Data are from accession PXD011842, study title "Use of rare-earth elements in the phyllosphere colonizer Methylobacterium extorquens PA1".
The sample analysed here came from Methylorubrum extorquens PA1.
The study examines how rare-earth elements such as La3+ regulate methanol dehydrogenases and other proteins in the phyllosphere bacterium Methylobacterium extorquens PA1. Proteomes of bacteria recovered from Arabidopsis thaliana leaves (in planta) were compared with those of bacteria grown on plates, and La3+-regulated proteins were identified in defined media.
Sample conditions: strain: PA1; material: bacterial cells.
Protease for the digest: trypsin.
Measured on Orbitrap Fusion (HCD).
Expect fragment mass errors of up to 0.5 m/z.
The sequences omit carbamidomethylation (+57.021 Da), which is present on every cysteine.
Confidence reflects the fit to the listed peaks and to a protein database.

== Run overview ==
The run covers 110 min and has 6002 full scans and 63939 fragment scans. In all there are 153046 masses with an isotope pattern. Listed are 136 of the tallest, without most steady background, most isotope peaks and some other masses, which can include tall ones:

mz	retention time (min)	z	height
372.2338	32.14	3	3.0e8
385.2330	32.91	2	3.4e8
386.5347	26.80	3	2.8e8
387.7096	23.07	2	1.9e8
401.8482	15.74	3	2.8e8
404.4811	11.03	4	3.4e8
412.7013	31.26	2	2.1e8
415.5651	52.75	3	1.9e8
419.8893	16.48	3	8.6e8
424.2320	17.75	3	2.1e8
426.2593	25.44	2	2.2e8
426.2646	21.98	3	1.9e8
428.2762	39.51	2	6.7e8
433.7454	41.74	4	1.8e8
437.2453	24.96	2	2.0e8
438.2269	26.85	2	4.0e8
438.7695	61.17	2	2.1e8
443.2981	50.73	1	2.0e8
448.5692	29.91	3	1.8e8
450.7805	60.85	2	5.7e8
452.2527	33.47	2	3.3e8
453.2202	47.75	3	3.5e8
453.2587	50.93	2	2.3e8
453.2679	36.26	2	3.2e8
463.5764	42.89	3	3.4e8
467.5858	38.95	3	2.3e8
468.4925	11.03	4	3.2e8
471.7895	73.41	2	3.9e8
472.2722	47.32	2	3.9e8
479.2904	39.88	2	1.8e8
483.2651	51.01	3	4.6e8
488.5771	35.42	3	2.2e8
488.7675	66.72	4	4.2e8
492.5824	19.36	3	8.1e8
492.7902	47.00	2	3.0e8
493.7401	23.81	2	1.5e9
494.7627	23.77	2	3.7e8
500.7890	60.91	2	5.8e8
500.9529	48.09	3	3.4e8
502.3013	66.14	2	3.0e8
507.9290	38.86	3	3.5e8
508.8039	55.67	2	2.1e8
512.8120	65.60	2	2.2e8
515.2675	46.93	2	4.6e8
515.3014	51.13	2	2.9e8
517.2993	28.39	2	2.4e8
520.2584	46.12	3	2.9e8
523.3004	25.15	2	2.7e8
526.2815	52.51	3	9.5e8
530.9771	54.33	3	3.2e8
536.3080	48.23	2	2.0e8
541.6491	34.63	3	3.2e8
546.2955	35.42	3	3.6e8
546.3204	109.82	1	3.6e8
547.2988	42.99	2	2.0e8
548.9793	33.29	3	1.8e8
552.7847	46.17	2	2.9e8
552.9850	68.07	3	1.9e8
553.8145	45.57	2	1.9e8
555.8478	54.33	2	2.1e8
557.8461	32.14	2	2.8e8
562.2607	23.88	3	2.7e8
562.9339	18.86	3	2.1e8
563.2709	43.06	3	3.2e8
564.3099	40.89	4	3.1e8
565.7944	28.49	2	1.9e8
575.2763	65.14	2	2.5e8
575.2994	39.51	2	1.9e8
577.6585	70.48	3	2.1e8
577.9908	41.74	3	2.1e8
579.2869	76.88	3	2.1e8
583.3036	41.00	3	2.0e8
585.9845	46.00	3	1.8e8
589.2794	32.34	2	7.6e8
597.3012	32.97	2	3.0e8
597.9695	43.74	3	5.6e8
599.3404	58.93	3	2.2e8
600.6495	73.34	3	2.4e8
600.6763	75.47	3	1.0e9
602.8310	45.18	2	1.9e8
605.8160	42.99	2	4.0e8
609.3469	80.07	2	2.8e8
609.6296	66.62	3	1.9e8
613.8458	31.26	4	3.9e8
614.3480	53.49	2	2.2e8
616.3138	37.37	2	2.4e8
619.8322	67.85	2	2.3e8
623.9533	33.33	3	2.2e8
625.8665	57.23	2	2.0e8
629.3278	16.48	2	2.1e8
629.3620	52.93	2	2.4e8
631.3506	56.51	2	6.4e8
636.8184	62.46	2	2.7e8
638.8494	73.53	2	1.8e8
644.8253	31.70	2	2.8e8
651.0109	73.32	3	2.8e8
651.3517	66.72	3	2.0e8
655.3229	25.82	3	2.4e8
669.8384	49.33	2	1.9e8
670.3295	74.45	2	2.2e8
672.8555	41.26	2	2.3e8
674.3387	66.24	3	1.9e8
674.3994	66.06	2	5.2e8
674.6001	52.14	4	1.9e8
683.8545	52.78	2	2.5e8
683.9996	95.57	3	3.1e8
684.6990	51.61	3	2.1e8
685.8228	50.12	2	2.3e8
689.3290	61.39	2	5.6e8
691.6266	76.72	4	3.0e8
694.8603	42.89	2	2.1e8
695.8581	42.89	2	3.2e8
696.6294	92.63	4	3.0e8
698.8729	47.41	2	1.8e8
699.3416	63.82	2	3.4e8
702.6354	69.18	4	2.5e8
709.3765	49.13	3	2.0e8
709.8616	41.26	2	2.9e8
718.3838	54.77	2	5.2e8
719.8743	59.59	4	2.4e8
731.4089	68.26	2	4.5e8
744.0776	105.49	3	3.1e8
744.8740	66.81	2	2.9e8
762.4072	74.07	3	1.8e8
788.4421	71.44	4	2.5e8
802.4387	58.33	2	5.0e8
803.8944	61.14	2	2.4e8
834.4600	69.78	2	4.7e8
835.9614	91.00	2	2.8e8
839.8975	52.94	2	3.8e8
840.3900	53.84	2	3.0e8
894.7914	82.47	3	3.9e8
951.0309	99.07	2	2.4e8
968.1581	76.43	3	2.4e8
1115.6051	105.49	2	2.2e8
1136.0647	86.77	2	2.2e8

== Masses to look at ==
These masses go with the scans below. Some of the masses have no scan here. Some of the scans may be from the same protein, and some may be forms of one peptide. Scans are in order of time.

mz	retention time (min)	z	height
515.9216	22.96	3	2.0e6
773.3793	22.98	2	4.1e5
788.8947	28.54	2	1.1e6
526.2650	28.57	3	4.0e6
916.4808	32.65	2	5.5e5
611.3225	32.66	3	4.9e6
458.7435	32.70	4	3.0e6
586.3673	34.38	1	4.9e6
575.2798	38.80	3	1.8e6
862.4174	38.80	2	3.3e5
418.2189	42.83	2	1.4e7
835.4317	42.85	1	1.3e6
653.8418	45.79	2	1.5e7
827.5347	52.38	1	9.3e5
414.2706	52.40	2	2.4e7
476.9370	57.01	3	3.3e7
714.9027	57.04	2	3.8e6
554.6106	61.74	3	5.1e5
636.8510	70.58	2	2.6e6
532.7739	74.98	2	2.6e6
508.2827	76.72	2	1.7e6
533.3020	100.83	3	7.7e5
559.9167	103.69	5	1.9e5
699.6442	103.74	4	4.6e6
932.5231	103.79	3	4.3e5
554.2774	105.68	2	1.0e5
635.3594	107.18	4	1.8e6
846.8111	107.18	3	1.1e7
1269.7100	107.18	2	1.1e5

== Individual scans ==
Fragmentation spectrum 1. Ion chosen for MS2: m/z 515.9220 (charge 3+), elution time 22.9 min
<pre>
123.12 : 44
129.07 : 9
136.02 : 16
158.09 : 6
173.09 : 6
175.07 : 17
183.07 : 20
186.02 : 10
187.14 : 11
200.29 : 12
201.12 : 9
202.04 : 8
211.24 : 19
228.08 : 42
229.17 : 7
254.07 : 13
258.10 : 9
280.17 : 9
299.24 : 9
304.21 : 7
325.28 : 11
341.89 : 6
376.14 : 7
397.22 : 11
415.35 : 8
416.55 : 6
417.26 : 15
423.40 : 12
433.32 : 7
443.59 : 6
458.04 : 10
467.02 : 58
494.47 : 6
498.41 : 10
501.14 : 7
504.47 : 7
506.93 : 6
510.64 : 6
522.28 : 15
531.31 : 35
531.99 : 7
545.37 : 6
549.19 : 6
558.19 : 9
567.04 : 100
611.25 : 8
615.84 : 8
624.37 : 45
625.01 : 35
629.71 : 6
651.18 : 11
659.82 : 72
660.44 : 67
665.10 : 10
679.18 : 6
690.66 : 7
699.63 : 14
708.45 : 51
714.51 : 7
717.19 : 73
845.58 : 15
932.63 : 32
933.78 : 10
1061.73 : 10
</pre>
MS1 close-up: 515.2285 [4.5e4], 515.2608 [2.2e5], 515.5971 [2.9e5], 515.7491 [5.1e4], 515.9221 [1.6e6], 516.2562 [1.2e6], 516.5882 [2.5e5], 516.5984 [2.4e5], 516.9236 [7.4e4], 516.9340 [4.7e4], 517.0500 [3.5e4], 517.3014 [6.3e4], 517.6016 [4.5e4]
Sequence: LNADAESGENKLER (prob. 0.99)
Fragment annotation: 158.09 y1-NH3 | 175.07 y1 | 200.29 a2 | 211.24 b2-NH3 | 228.08 b2 | 299.24 b3 | 304.21 y2 | 397.22 b4-NH3 | 417.26 y3 | 423.40 y7(2+) | 458.04 y8-H2O(2+) | 467.02 y8(2+) | 522.28 y9-H2O(2+) | 531.31 y9(2+) | 545.37 y4 | 567.04 y10(2+) | 624.37 y11(2+) | 659.82 y12(2+) | 717.19 y13(2+) | 845.58 y7 | 932.63 y8 | 933.78 y8 M+1 | 1061.73 y9

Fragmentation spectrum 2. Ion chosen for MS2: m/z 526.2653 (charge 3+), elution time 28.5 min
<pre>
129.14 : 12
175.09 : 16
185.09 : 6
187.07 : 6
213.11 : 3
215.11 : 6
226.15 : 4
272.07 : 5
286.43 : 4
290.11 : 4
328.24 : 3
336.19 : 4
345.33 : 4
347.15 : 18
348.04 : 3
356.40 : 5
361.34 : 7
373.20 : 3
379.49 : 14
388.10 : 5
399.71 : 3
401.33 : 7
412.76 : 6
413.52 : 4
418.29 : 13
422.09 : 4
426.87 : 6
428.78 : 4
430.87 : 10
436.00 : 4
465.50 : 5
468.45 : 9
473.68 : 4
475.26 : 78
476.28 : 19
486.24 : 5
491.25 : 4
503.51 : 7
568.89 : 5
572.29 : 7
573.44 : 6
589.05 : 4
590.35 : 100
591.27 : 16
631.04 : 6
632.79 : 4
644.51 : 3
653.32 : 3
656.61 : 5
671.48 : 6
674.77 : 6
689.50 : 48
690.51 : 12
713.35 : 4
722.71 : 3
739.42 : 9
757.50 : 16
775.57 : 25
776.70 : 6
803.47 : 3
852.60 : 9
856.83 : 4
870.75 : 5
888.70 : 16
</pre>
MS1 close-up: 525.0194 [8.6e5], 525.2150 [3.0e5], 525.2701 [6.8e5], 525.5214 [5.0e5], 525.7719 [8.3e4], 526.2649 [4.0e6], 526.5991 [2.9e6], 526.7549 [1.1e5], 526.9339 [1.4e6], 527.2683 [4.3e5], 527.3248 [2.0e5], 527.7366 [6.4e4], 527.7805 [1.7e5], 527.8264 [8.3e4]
Sequence: IDKESTTIVDGAGDR (prob. 0.99)
Fragment annotation: 175.09 y1 | 290.11 y2 | 345.33 y7(2+) | 347.15 y3 | 379.49 b7-H2O(2+) | 418.29 y4 | 468.45 b4-H2O | 475.26 y5 | 476.28 y5 M+1 | 486.24 b4 | 590.35 y6 | 591.27 y6 M+1 | 644.51 b13(2+) | 689.50 y7 | 690.51 y7 M+1 | 757.50 b7-H2O | 775.57 b7 | 776.70 b7 M+1 | 888.70 b8

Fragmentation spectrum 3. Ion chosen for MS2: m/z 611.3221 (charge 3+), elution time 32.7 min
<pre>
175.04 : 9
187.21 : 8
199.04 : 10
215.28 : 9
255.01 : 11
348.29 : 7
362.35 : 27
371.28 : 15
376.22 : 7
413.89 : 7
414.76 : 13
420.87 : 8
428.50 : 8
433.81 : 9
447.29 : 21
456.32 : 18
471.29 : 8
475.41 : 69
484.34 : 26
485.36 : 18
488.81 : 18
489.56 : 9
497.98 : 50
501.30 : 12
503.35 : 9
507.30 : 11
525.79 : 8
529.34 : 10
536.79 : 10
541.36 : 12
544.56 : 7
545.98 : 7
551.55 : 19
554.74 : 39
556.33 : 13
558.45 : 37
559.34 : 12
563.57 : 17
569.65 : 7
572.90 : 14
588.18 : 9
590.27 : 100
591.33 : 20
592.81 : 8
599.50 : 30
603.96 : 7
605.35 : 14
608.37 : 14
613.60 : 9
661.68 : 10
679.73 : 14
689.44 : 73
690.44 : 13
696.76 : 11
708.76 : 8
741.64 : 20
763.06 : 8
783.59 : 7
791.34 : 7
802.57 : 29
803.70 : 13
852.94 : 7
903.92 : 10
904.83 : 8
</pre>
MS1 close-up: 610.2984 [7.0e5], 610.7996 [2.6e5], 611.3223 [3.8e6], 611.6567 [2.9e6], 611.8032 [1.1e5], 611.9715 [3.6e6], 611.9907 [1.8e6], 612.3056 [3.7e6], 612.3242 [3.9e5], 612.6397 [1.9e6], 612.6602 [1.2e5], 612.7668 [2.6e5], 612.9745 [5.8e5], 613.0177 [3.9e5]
Relative to scan 2, the neutral mass is about 255.17 Da heavier. The peaks in common include that scan's y5, y6 and y7. Moved by the same mass: that scan's b4 to 741.64 (b6 here).
Sequence: VRIDKESTTIVDGAGDR (prob. 0.99)
Fragment annotation: 475.41 y5 | 484.34 b4 | 590.27 y6 | 591.33 y6 M+1 | 679.73 b12(2+) | 689.44 y7 | 690.44 y7 M+1 | 741.64 b6 | 763.06 b15-H2O(2+) | 802.57 y8 | 803.70 y8 M+1

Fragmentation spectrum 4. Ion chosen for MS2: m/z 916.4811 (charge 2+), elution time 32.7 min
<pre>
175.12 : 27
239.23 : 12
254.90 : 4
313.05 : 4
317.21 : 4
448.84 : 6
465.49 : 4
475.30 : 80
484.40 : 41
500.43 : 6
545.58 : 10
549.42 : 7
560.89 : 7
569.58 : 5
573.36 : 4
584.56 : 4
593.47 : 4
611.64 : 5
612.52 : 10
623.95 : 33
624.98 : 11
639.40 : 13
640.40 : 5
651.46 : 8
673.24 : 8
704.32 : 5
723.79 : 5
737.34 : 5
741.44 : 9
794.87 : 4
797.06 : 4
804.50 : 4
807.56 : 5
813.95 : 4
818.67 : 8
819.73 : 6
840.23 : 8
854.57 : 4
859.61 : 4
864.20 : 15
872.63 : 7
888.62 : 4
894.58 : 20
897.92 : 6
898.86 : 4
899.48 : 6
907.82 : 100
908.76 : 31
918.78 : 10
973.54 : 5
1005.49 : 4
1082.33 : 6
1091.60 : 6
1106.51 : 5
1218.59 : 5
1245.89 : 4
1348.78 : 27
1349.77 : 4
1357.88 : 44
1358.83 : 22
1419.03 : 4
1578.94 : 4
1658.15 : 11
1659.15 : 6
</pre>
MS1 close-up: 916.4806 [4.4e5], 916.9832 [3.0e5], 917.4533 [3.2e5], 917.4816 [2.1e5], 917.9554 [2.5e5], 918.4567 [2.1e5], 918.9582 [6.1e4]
The same neutral mass as scan 3, at another charge and at about the same time. Shared peaks include scan 3's b4, b6 and y5.
Sequence: VRIDKESTTIVDGAGDR (prob. 0.90)
Fragment annotation: 175.12 y1 | 239.23 b2-NH3 | 475.30 y5 | 484.40 b4 | 573.36 y6-NH3 | 584.56 a5 | 612.52 b5 | 741.44 b6 | 907.82 precursor-H2O(2+) | 1091.60 y11 | 1348.78 y13 | 1349.77 y13 M+1 | 1357.88 b12 | 1358.83 b12 M+1

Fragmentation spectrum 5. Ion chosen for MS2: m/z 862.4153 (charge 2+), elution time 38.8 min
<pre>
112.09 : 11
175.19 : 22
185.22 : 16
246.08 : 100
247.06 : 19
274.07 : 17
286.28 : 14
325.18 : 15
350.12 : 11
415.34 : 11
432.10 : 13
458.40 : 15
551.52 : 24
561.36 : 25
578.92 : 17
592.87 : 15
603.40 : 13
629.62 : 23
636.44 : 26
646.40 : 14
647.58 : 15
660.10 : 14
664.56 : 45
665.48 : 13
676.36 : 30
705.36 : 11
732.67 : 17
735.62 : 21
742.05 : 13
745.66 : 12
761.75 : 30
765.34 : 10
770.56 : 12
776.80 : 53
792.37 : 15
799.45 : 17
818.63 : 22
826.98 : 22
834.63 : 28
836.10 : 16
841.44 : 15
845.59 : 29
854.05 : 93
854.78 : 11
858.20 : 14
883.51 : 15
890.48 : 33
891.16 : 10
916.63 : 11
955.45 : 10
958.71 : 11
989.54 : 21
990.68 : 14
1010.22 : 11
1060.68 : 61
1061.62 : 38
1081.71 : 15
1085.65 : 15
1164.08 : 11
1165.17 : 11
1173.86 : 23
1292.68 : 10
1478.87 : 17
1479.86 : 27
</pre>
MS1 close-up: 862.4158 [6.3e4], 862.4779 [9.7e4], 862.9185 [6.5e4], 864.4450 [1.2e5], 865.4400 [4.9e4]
Sequence: TASGPHIAVVDDEADAR (prob. 0.99)
Fragment annotation: 175.19 y1 | 246.08 y2 | 415.34 y4-NH3 | 551.52 b6 | 561.36 y5 | 636.44 a7 | 646.40 b7-H2O | 664.56 b7 | 665.48 b7 M+1 | 676.36 y6 | 735.62 b8 | 776.80 y15(2+) | 834.63 b9 | 890.48 y8 | 989.54 y9 | 990.68 y9 M+1 | 1060.68 y10 | 1061.62 y10 M+1 | 1173.86 y11 | 1292.68 b13 | 1478.87 b15

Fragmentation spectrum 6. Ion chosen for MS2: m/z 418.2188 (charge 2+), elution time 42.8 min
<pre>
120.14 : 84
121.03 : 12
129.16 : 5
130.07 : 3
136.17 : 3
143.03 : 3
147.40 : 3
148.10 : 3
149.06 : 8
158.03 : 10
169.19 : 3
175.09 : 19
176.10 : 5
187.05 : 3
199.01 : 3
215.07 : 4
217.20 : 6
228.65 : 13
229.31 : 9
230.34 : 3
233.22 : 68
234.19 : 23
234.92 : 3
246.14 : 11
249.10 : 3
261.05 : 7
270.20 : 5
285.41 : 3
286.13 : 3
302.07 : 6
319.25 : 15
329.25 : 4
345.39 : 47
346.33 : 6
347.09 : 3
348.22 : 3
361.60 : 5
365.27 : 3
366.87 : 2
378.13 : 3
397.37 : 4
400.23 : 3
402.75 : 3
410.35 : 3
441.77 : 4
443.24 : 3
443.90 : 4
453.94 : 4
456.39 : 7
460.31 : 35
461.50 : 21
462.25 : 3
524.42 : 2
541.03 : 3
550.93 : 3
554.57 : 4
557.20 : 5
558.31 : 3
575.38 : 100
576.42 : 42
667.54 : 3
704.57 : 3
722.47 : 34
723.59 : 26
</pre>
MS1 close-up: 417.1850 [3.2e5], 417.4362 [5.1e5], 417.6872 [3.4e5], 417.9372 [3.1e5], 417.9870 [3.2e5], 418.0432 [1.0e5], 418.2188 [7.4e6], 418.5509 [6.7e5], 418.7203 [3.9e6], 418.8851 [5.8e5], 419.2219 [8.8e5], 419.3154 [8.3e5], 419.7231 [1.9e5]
Sequence: LFDDVAR (prob. 0.99)
Fragment annotation: 120.14 F immonium | 158.03 y1-NH3 | 175.09 y1 | 229.31 y2-NH3 | 233.22 a2 | 246.14 y2 | 345.39 y3 | 443.24 y4-NH3 | 460.31 y4 | 575.38 y5 | 576.42 y5 M+1 | 722.47 y6

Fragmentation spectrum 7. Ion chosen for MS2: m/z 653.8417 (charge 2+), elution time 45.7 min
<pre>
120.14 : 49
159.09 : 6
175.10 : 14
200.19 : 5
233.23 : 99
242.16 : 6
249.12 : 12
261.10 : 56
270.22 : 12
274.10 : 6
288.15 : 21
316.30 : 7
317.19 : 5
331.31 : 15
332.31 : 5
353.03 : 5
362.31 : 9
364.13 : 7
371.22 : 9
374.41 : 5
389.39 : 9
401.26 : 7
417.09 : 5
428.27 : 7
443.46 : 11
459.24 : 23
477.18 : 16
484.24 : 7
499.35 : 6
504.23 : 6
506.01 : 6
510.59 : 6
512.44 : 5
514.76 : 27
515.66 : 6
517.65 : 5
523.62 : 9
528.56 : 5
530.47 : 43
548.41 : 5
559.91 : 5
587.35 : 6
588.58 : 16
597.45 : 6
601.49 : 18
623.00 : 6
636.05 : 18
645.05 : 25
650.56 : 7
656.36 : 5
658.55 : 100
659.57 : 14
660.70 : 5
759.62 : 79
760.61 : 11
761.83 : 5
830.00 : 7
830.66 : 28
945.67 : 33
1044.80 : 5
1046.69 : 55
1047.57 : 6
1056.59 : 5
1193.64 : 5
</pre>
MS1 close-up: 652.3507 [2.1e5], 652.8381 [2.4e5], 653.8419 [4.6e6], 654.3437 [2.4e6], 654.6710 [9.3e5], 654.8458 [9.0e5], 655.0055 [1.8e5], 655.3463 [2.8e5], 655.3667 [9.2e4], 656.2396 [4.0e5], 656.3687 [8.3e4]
Sequence: LFTDATGAAQGVR (prob. 0.99)
Fragment annotation: 120.14 F immonium | 175.10 y1 | 233.23 a2 | 261.10 b2 | 331.31 y3 | 362.31 b3 | 459.24 y4 or b4-H2O | 477.18 b4 | 512.44 y5-H2O | 530.47 y5 | 548.41 b5 | 588.58 y12-H2O(2+) | 597.45 y12(2+) | 601.49 y6 | 645.05 precursor-H2O(2+) | 658.55 y7 | 659.57 y7 M+1 | 759.62 y8 | 760.61 y8 M+1 | 830.66 y9 | 945.67 y10 | 1046.69 y11 | 1047.57 y11 M+1 | 1193.64 y12

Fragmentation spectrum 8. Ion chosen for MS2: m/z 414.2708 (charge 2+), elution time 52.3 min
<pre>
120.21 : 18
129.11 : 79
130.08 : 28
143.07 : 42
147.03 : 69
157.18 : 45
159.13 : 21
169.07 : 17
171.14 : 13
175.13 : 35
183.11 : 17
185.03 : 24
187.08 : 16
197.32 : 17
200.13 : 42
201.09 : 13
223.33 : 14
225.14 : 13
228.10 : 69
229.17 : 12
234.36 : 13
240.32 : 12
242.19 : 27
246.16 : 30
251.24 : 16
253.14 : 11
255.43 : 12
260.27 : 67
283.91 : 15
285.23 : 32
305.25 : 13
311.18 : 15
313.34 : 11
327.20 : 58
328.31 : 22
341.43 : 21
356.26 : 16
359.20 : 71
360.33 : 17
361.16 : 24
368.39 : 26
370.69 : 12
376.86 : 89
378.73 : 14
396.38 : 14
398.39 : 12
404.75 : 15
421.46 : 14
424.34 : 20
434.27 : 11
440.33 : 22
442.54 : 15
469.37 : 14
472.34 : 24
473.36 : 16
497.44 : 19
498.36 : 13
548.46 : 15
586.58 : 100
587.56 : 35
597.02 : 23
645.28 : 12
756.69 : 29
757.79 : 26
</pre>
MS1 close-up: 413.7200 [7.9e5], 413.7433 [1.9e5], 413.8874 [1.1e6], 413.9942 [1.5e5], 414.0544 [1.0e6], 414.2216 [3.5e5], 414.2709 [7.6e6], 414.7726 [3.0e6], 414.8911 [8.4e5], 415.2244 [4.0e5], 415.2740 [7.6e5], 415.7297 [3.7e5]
Sequence: AGINIVLK (prob. 0.99)
Fragment annotation: 129.11 b2 | 147.03 y1 | 242.19 b3 | 260.27 y2 | 356.26 b4 | 359.20 y3 | 360.33 y3 M+1 | 469.37 b5 | 472.34 y4 | 586.58 y5 | 587.56 y5 M+1 | 756.69 y7

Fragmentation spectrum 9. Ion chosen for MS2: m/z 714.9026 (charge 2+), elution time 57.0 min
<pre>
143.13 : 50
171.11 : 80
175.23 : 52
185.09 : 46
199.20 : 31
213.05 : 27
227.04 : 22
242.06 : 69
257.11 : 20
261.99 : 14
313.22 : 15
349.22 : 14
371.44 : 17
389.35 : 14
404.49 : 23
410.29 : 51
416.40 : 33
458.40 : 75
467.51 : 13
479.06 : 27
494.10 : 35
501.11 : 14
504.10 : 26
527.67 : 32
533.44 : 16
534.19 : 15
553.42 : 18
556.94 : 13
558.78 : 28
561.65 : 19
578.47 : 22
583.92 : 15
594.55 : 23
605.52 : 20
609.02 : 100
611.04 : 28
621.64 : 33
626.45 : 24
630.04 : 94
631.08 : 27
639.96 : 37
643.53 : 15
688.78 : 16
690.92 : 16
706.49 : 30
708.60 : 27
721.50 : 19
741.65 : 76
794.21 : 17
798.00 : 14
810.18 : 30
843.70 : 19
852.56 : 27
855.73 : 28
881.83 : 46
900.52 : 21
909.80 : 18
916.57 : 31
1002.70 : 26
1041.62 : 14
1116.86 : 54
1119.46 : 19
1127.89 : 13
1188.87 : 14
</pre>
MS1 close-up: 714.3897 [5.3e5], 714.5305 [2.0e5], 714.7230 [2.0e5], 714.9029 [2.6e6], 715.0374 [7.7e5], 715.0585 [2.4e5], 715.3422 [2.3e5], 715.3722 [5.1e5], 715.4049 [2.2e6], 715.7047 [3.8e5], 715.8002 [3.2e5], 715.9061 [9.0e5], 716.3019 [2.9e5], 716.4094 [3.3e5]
Sequence: AVAANFNPLDLKR (prob. 0.99)
Fragment annotation: 143.13 a2 | 171.11 b2 | 175.23 y1 | 242.06 b3 | 313.22 b4 | 371.44 y6(2+) | 410.29 b5-NH3 | 416.40 y3 | 594.55 y10(2+) | 626.45 y5-H2O | 630.04 y11(2+) | 741.65 y6 | 855.73 y7 | 1002.70 y8 | 1116.86 y9

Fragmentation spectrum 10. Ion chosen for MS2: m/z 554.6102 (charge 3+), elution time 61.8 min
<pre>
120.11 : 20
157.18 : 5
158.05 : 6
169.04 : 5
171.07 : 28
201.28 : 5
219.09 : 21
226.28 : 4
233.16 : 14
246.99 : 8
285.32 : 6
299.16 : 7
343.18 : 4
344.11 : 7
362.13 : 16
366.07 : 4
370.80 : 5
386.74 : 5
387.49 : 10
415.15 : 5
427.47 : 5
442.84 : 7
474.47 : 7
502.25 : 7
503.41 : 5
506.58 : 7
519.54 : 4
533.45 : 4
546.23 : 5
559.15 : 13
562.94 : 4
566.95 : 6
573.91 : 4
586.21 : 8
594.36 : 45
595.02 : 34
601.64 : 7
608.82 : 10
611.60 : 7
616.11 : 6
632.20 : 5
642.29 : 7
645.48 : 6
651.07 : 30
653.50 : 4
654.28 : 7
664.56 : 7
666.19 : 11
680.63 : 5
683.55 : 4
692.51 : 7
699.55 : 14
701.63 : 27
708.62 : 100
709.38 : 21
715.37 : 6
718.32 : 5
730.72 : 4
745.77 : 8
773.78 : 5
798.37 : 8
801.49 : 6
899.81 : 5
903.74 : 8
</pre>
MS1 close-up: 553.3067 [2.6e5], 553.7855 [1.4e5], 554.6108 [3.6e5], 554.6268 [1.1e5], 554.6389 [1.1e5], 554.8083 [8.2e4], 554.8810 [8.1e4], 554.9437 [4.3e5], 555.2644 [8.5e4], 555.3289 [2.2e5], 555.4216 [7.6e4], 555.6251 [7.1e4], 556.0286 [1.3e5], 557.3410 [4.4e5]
Sequence: DMDIATREEVDVLR (prob. 0.99)
Fragment annotation: 157.18 y1-H2O | 219.09 a2 | 246.99 b2 | 344.11 b3-H2O | 362.13 b3 | 387.49 y3 | 502.25 y4 | 546.23 b5 | 559.15 y9(2+) | 594.36 y10(2+) | 651.07 y11(2+) | 699.55 y12-H2O(2+) | 708.62 y12(2+)

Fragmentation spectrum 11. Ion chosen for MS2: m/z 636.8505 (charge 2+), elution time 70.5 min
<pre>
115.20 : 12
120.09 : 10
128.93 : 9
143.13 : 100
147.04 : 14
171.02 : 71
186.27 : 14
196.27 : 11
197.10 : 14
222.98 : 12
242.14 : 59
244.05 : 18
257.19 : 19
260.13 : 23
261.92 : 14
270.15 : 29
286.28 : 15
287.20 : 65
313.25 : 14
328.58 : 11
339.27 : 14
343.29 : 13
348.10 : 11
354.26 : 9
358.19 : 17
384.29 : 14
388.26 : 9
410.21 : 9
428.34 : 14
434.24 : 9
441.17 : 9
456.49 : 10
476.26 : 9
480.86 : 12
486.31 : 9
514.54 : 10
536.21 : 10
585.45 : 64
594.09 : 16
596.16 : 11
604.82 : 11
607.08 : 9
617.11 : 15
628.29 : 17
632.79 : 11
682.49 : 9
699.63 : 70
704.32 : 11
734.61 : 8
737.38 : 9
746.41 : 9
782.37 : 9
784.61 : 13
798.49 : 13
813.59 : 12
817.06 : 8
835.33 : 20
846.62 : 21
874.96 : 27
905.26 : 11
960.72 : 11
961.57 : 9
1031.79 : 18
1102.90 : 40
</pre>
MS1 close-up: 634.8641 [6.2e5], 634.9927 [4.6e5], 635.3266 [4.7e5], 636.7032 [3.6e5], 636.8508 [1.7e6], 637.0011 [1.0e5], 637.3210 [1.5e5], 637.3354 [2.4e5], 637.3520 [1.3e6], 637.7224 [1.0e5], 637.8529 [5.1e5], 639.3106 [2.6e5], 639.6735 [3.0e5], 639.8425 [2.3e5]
Against scan 9, this peptide measures about 156.10 Da lighter. Shared peaks include that scan's b2, b3 and b4. Shifted by that mass: that scan's y3 to 260.13 (y2 here), y6 to 585.45 (y5 here), y7 to 699.63 (y6 here), y8 to 846.62 (y7 here), y9 to 960.72 (y8 here).
Sequence: AVAANFNPLDLK (prob. 0.99)
Fragment annotation: 120.09 F immonium | 143.13 a2 | 147.04 y1 | 171.02 b2 | 242.14 b3 | 260.13 y2 | 313.25 b4 | 358.19 y3-NH3 | 410.21 b5-NH3 | 480.86 y8(2+) | 585.45 y5 | 682.49 y6-NH3 | 699.63 y6 | 846.62 y7 | 960.72 y8 | 1031.79 y9 | 1102.90 y10

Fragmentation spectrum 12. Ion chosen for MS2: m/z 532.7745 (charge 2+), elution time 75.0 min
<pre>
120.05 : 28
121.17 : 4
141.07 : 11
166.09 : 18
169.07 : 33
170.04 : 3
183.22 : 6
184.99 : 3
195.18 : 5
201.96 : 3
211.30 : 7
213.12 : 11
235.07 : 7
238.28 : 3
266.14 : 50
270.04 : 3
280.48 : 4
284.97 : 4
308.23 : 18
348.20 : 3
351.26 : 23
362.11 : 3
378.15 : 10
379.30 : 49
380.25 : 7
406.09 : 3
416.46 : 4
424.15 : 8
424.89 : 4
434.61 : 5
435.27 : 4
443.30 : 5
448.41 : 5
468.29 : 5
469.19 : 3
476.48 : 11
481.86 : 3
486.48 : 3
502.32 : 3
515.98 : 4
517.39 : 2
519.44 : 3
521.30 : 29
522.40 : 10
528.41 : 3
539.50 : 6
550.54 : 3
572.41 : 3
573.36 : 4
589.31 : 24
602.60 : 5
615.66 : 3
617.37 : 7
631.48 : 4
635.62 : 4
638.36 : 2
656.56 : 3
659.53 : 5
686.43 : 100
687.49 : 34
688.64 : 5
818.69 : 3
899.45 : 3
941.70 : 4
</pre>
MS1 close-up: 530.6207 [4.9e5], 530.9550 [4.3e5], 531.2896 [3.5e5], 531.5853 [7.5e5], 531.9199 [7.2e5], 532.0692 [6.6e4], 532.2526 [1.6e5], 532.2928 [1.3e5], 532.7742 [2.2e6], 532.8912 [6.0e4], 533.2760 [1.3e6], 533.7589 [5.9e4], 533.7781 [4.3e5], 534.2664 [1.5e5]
Sequence: APPLPPGGPDF (prob. 0.99)
Fragment annotation: 120.05 F immonium | 141.07 a2 | 166.09 y1 | 169.07 b2 | 238.28 a3 | 266.14 b3 | 351.26 a4 | 378.15 y3 | 379.30 b4 | 380.25 b4 M+1 | 435.27 y4 | 476.48 b5 | 573.36 b6 | 589.31 y6 | 686.43 y7 | 899.45 b10

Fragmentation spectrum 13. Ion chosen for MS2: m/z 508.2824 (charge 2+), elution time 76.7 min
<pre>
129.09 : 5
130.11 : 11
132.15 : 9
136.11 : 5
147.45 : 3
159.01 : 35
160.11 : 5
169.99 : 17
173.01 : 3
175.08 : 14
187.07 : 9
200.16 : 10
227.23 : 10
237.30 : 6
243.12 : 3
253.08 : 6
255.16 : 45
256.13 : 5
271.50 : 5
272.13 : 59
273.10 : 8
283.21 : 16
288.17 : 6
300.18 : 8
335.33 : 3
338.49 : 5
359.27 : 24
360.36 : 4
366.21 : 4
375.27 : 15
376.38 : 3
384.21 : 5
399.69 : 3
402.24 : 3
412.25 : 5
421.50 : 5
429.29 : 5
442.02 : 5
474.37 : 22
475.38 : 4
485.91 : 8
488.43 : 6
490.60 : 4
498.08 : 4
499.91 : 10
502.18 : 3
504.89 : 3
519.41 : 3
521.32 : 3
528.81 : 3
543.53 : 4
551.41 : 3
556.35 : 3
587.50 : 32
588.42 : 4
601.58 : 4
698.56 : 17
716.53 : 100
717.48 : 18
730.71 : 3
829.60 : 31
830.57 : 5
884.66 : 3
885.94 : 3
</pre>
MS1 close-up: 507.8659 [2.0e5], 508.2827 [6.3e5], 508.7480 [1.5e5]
Sequence: WLELDALR (prob. 0.99)
Fragment annotation: 175.08 y1 | 272.13 a2 | 283.21 b2-NH3 | 288.17 y2 | 300.18 b2 | 359.27 y3 | 360.36 y3 M+1 | 429.29 b3 | 474.37 y4 | 475.38 y4 M+1 | 587.50 y5 | 588.42 y5 M+1 | 698.56 y6-H2O | 716.53 y6 | 717.48 y6 M+1 | 829.60 y7 | 830.57 y7 M+1

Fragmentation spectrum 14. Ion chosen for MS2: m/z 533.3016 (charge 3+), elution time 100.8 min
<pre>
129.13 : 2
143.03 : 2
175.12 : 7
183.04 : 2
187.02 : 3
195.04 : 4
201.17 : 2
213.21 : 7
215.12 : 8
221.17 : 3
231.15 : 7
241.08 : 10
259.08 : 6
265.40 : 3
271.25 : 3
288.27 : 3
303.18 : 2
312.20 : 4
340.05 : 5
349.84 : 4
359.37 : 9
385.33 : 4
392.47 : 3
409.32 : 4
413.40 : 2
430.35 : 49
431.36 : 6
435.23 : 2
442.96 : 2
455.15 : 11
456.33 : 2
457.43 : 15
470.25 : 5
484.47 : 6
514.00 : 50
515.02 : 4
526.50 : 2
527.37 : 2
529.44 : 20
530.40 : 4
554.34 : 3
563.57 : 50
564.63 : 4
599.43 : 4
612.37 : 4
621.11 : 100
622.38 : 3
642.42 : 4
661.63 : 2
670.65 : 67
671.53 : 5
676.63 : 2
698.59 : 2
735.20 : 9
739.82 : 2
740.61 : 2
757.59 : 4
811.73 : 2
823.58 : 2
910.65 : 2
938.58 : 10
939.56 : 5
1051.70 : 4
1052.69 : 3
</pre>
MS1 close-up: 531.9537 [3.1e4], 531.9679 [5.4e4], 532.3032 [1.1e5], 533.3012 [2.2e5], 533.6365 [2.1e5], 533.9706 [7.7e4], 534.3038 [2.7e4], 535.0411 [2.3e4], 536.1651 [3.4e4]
Sequence: EEVDVLRDLVAALR (prob. 0.99)
Fragment annotation: 175.12 y1 | 231.15 a2 | 241.08 b2-H2O | 259.08 b2 | 265.40 y5(2+) | 271.25 y2-NH3 | 288.27 y2 | 359.37 y3 | 430.35 y4 | 431.36 y4 M+1 | 455.15 b4-H2O | 456.33 b4-H2O M+1 | 457.43 y8(2+) | 514.00 y9(2+) | 529.44 y5 | 530.40 y5 M+1 | 563.57 y10(2+) | 621.11 y11(2+) | 642.42 y6 | 670.65 y12(2+) | 735.20 y13(2+) | 757.59 y7 | 938.58 b8-H2O | 1051.70 b9-H2O | 1052.69 b9-H2O M+1

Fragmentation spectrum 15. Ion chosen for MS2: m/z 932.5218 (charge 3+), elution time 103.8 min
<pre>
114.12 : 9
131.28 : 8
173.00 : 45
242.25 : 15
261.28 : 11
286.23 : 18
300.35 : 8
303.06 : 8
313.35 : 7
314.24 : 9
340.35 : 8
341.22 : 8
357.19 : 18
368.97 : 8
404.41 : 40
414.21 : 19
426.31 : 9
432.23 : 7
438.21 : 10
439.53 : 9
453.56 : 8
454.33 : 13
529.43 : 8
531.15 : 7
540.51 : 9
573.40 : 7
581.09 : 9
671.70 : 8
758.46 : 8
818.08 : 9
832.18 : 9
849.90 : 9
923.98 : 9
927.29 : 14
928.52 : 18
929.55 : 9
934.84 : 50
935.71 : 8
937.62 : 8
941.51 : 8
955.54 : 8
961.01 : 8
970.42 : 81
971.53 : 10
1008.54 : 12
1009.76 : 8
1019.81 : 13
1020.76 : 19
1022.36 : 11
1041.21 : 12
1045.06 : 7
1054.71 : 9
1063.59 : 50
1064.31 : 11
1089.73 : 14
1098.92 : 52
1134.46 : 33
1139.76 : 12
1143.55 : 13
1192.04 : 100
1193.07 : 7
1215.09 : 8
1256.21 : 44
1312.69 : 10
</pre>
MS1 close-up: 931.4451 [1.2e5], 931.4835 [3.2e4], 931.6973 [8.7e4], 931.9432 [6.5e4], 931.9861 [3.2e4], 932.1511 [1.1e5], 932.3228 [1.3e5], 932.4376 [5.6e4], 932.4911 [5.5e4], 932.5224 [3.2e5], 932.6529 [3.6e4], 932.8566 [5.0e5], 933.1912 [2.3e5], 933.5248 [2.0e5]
Sequence: TALQDAASVAGLLVTTEALIAERPKEK (prob. 0.90)
Fragment annotation: 173.00 b2 | 286.23 b3 | 404.41 y3 | 414.21 b4 | 529.43 b5 | 758.46 b8 | 849.90 y15(2+) | 928.52 b10 | 929.55 b10 M+1 | 934.84 y17(2+) | 1019.81 y19(2+) | 1063.59 y20(2+) | 1089.73 y21-H2O(2+) | 1098.92 y21(2+) | 1134.46 y22(2+) | 1192.04 y23(2+) | 1312.69 y25(2+)

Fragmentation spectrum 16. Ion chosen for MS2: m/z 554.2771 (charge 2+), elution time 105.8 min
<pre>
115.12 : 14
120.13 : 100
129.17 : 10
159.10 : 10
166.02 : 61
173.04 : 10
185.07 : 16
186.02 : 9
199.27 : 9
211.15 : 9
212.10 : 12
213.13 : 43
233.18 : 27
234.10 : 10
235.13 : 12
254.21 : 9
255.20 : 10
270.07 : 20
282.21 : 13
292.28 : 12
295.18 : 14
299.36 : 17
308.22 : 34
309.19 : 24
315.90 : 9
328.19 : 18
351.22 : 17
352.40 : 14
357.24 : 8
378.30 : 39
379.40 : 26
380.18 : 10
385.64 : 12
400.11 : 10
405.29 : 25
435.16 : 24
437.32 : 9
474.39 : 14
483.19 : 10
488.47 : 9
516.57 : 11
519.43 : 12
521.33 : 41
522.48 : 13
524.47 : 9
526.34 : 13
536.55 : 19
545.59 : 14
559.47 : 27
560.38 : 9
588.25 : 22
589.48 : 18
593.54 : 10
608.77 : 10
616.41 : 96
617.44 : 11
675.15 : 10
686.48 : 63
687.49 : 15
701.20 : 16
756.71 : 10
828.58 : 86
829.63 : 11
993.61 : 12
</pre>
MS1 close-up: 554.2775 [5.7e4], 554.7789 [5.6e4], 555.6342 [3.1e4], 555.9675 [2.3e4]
Against scan 12, the neutral mass is about 43.01 Da heavier. Recurring here: that scan's y1, y3, y4 and y7. Shifted by that mass: scan 12's b2 to 212.10, b5 to 519.43, b6 to 616.41.
Sequence: (carb)-APPLPPGGPDF (prob. 0.85)
Fragment annotation: 115.12 b1 | 120.13 F immonium | 166.02 y1 | 212.10 b2 | 378.30 y3 | 435.16 y4 | 519.43 b5 | 545.59 precursor-H2O(2+) | 616.41 b6 | 617.44 b6 M+1 | 686.48 y7 | 687.49 y7 M+1 | 993.61 y10

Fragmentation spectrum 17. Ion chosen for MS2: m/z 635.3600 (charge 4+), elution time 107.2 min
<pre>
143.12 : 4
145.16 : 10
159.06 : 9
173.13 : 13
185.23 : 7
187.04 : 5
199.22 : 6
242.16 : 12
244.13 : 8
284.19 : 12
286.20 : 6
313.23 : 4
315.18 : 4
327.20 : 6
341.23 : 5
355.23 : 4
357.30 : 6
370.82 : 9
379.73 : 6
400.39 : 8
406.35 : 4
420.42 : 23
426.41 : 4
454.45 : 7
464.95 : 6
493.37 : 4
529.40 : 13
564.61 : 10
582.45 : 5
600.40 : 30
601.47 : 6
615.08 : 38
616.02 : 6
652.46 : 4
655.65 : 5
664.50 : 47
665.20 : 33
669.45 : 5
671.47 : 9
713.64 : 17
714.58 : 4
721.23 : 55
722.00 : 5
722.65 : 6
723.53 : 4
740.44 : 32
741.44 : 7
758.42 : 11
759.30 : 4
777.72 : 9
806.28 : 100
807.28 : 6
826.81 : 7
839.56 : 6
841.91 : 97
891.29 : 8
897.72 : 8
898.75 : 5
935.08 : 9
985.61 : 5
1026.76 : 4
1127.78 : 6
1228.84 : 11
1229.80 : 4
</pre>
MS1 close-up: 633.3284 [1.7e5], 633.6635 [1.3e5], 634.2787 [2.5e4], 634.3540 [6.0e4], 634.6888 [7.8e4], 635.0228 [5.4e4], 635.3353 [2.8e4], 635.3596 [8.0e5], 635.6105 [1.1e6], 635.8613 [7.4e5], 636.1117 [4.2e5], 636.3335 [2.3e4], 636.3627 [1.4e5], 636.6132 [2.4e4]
Relative to scan 15, the neutral mass is about 257.13 Da lighter. Recurring here: that scan's b2, b3 and b8. Moved by the same mass, divided by the ion's charge: that scan's b10 to 671.47 (b7 here), y15(2+) to 721.23 (y13(2+) here), y17(2+) to 806.28 (y15(2+) here), y19(2+) to 891.29 (y17(2+) here).
Sequence: TALQDAASVAGLLVTTEALIAERPK (prob. 0.99)
Fragment annotation: 145.16 a2 | 173.13 b2 | 244.13 y2 | 286.20 b3 | 357.30 y6(2+) | 400.39 y3 | 529.40 y4 or b5 | 564.61 y10(2+) | 600.40 y5 or b6 | 615.08 y11(2+) | 664.50 y12(2+) | 671.47 b7 | 713.64 y6 | 714.58 y6 M+1 | 721.23 y13(2+) | 740.44 b8-H2O | 758.42 b8 | 759.30 b8 M+1 | 777.72 y14(2+) | 806.28 y15(2+) | 839.56 b9-H2O | 841.91 y16(2+) | 891.29 y17(2+) | 897.72 y8 | 898.75 y8 M+1 | 985.61 b11 | 1026.76 y9 | 1127.78 y10 | 1228.84 y11 | 1229.80 y11 M+1

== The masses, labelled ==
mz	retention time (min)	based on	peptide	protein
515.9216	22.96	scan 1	LNADAESGENKLER	Amino acid transporter (A0A1S1P7C6)
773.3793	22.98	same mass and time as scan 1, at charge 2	LNADAESGENKLER	Amino acid transporter (A0A1S1P7C6)
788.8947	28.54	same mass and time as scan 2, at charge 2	IDKESTTIVDGAGDR	groL
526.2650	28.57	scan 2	IDKESTTIVDGAGDR	groL
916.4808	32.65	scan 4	VRIDKESTTIVDGAGDR	groL
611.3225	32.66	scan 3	VRIDKESTTIVDGAGDR	groL
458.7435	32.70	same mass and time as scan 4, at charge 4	VRIDKESTTIVDGAGDR	groL
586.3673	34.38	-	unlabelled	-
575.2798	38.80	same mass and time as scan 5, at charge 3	TASGPHIAVVDDEADAR	Response regulator (A0AAX3WKV3)
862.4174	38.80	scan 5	TASGPHIAVVDDEADAR	Response regulator (A0AAX3WKV3)
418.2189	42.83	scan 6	LFDDVAR	Accessory factor UbiK family protein (A0A1S1P0E7)
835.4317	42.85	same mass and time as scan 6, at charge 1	LFDDVAR	Accessory factor UbiK family protein (A0A1S1P0E7)
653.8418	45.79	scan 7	LFTDATGAAQGVR	Accessory factor UbiK family protein (A0A1S1P0E7)
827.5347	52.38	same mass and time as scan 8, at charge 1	AGINIVLK	groL
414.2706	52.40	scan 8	AGINIVLK	groL
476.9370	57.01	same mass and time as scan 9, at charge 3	AVAANFNPLDLKR	groL
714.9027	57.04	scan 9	AVAANFNPLDLKR	groL
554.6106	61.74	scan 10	DMDIATREEVDVLR	Accessory factor UbiK family protein (A0A1S1P0E7)
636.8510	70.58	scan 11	AVAANFNPLDLK	groL
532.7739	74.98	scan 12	APPLPPGGPDF	groL
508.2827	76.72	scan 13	WLELDALR	Response regulator (A0AAX3WKV3)
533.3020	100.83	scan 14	EEVDVLRDLVAALR	Accessory factor UbiK family protein (A0A1S1P0E7)
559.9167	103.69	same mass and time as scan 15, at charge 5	TALQDAASVAGLLVTTEALIAERPKEK	groL
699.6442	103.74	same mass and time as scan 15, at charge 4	TALQDAASVAGLLVTTEALIAERPKEK	groL
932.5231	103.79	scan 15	TALQDAASVAGLLVTTEALIAERPKEK	groL
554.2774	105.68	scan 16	(carb)-APPLPPGGPDF	groL
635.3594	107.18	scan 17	TALQDAASVAGLLVTTEALIAERPK	groL
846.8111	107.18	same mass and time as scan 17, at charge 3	TALQDAASVAGLLVTTEALIAERPK	groL
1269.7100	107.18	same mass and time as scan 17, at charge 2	TALQDAASVAGLLVTTEALIAERPK	groL

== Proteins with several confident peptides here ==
- Scans 2, 3, 4, 8, 9, 11, 12, 15, 16 and 17: 8 peptides of Chaperonin GroEL (groL, A0AAX3WAC8, Methylorubrum extorquens). These scans cover residues 106-118, 323-339, 438-445 and 503-540 of its 540 residues.
- Scans 5 and 13: 2 peptides of Response regulator (KEC54_12045, A0AAX3WKV3, Methylorubrum extorquens). These scans cover residues 2-18 and 150-157 of its 244 residues.
- Scans 6, 7, 10 and 14: 4 peptides of Accessory factor UbiK family protein (BK022_25400, A0A1S1P0E7, Methylorubrum extorquens). These scans cover residues 7-26 and 43-63 of its 93 residues.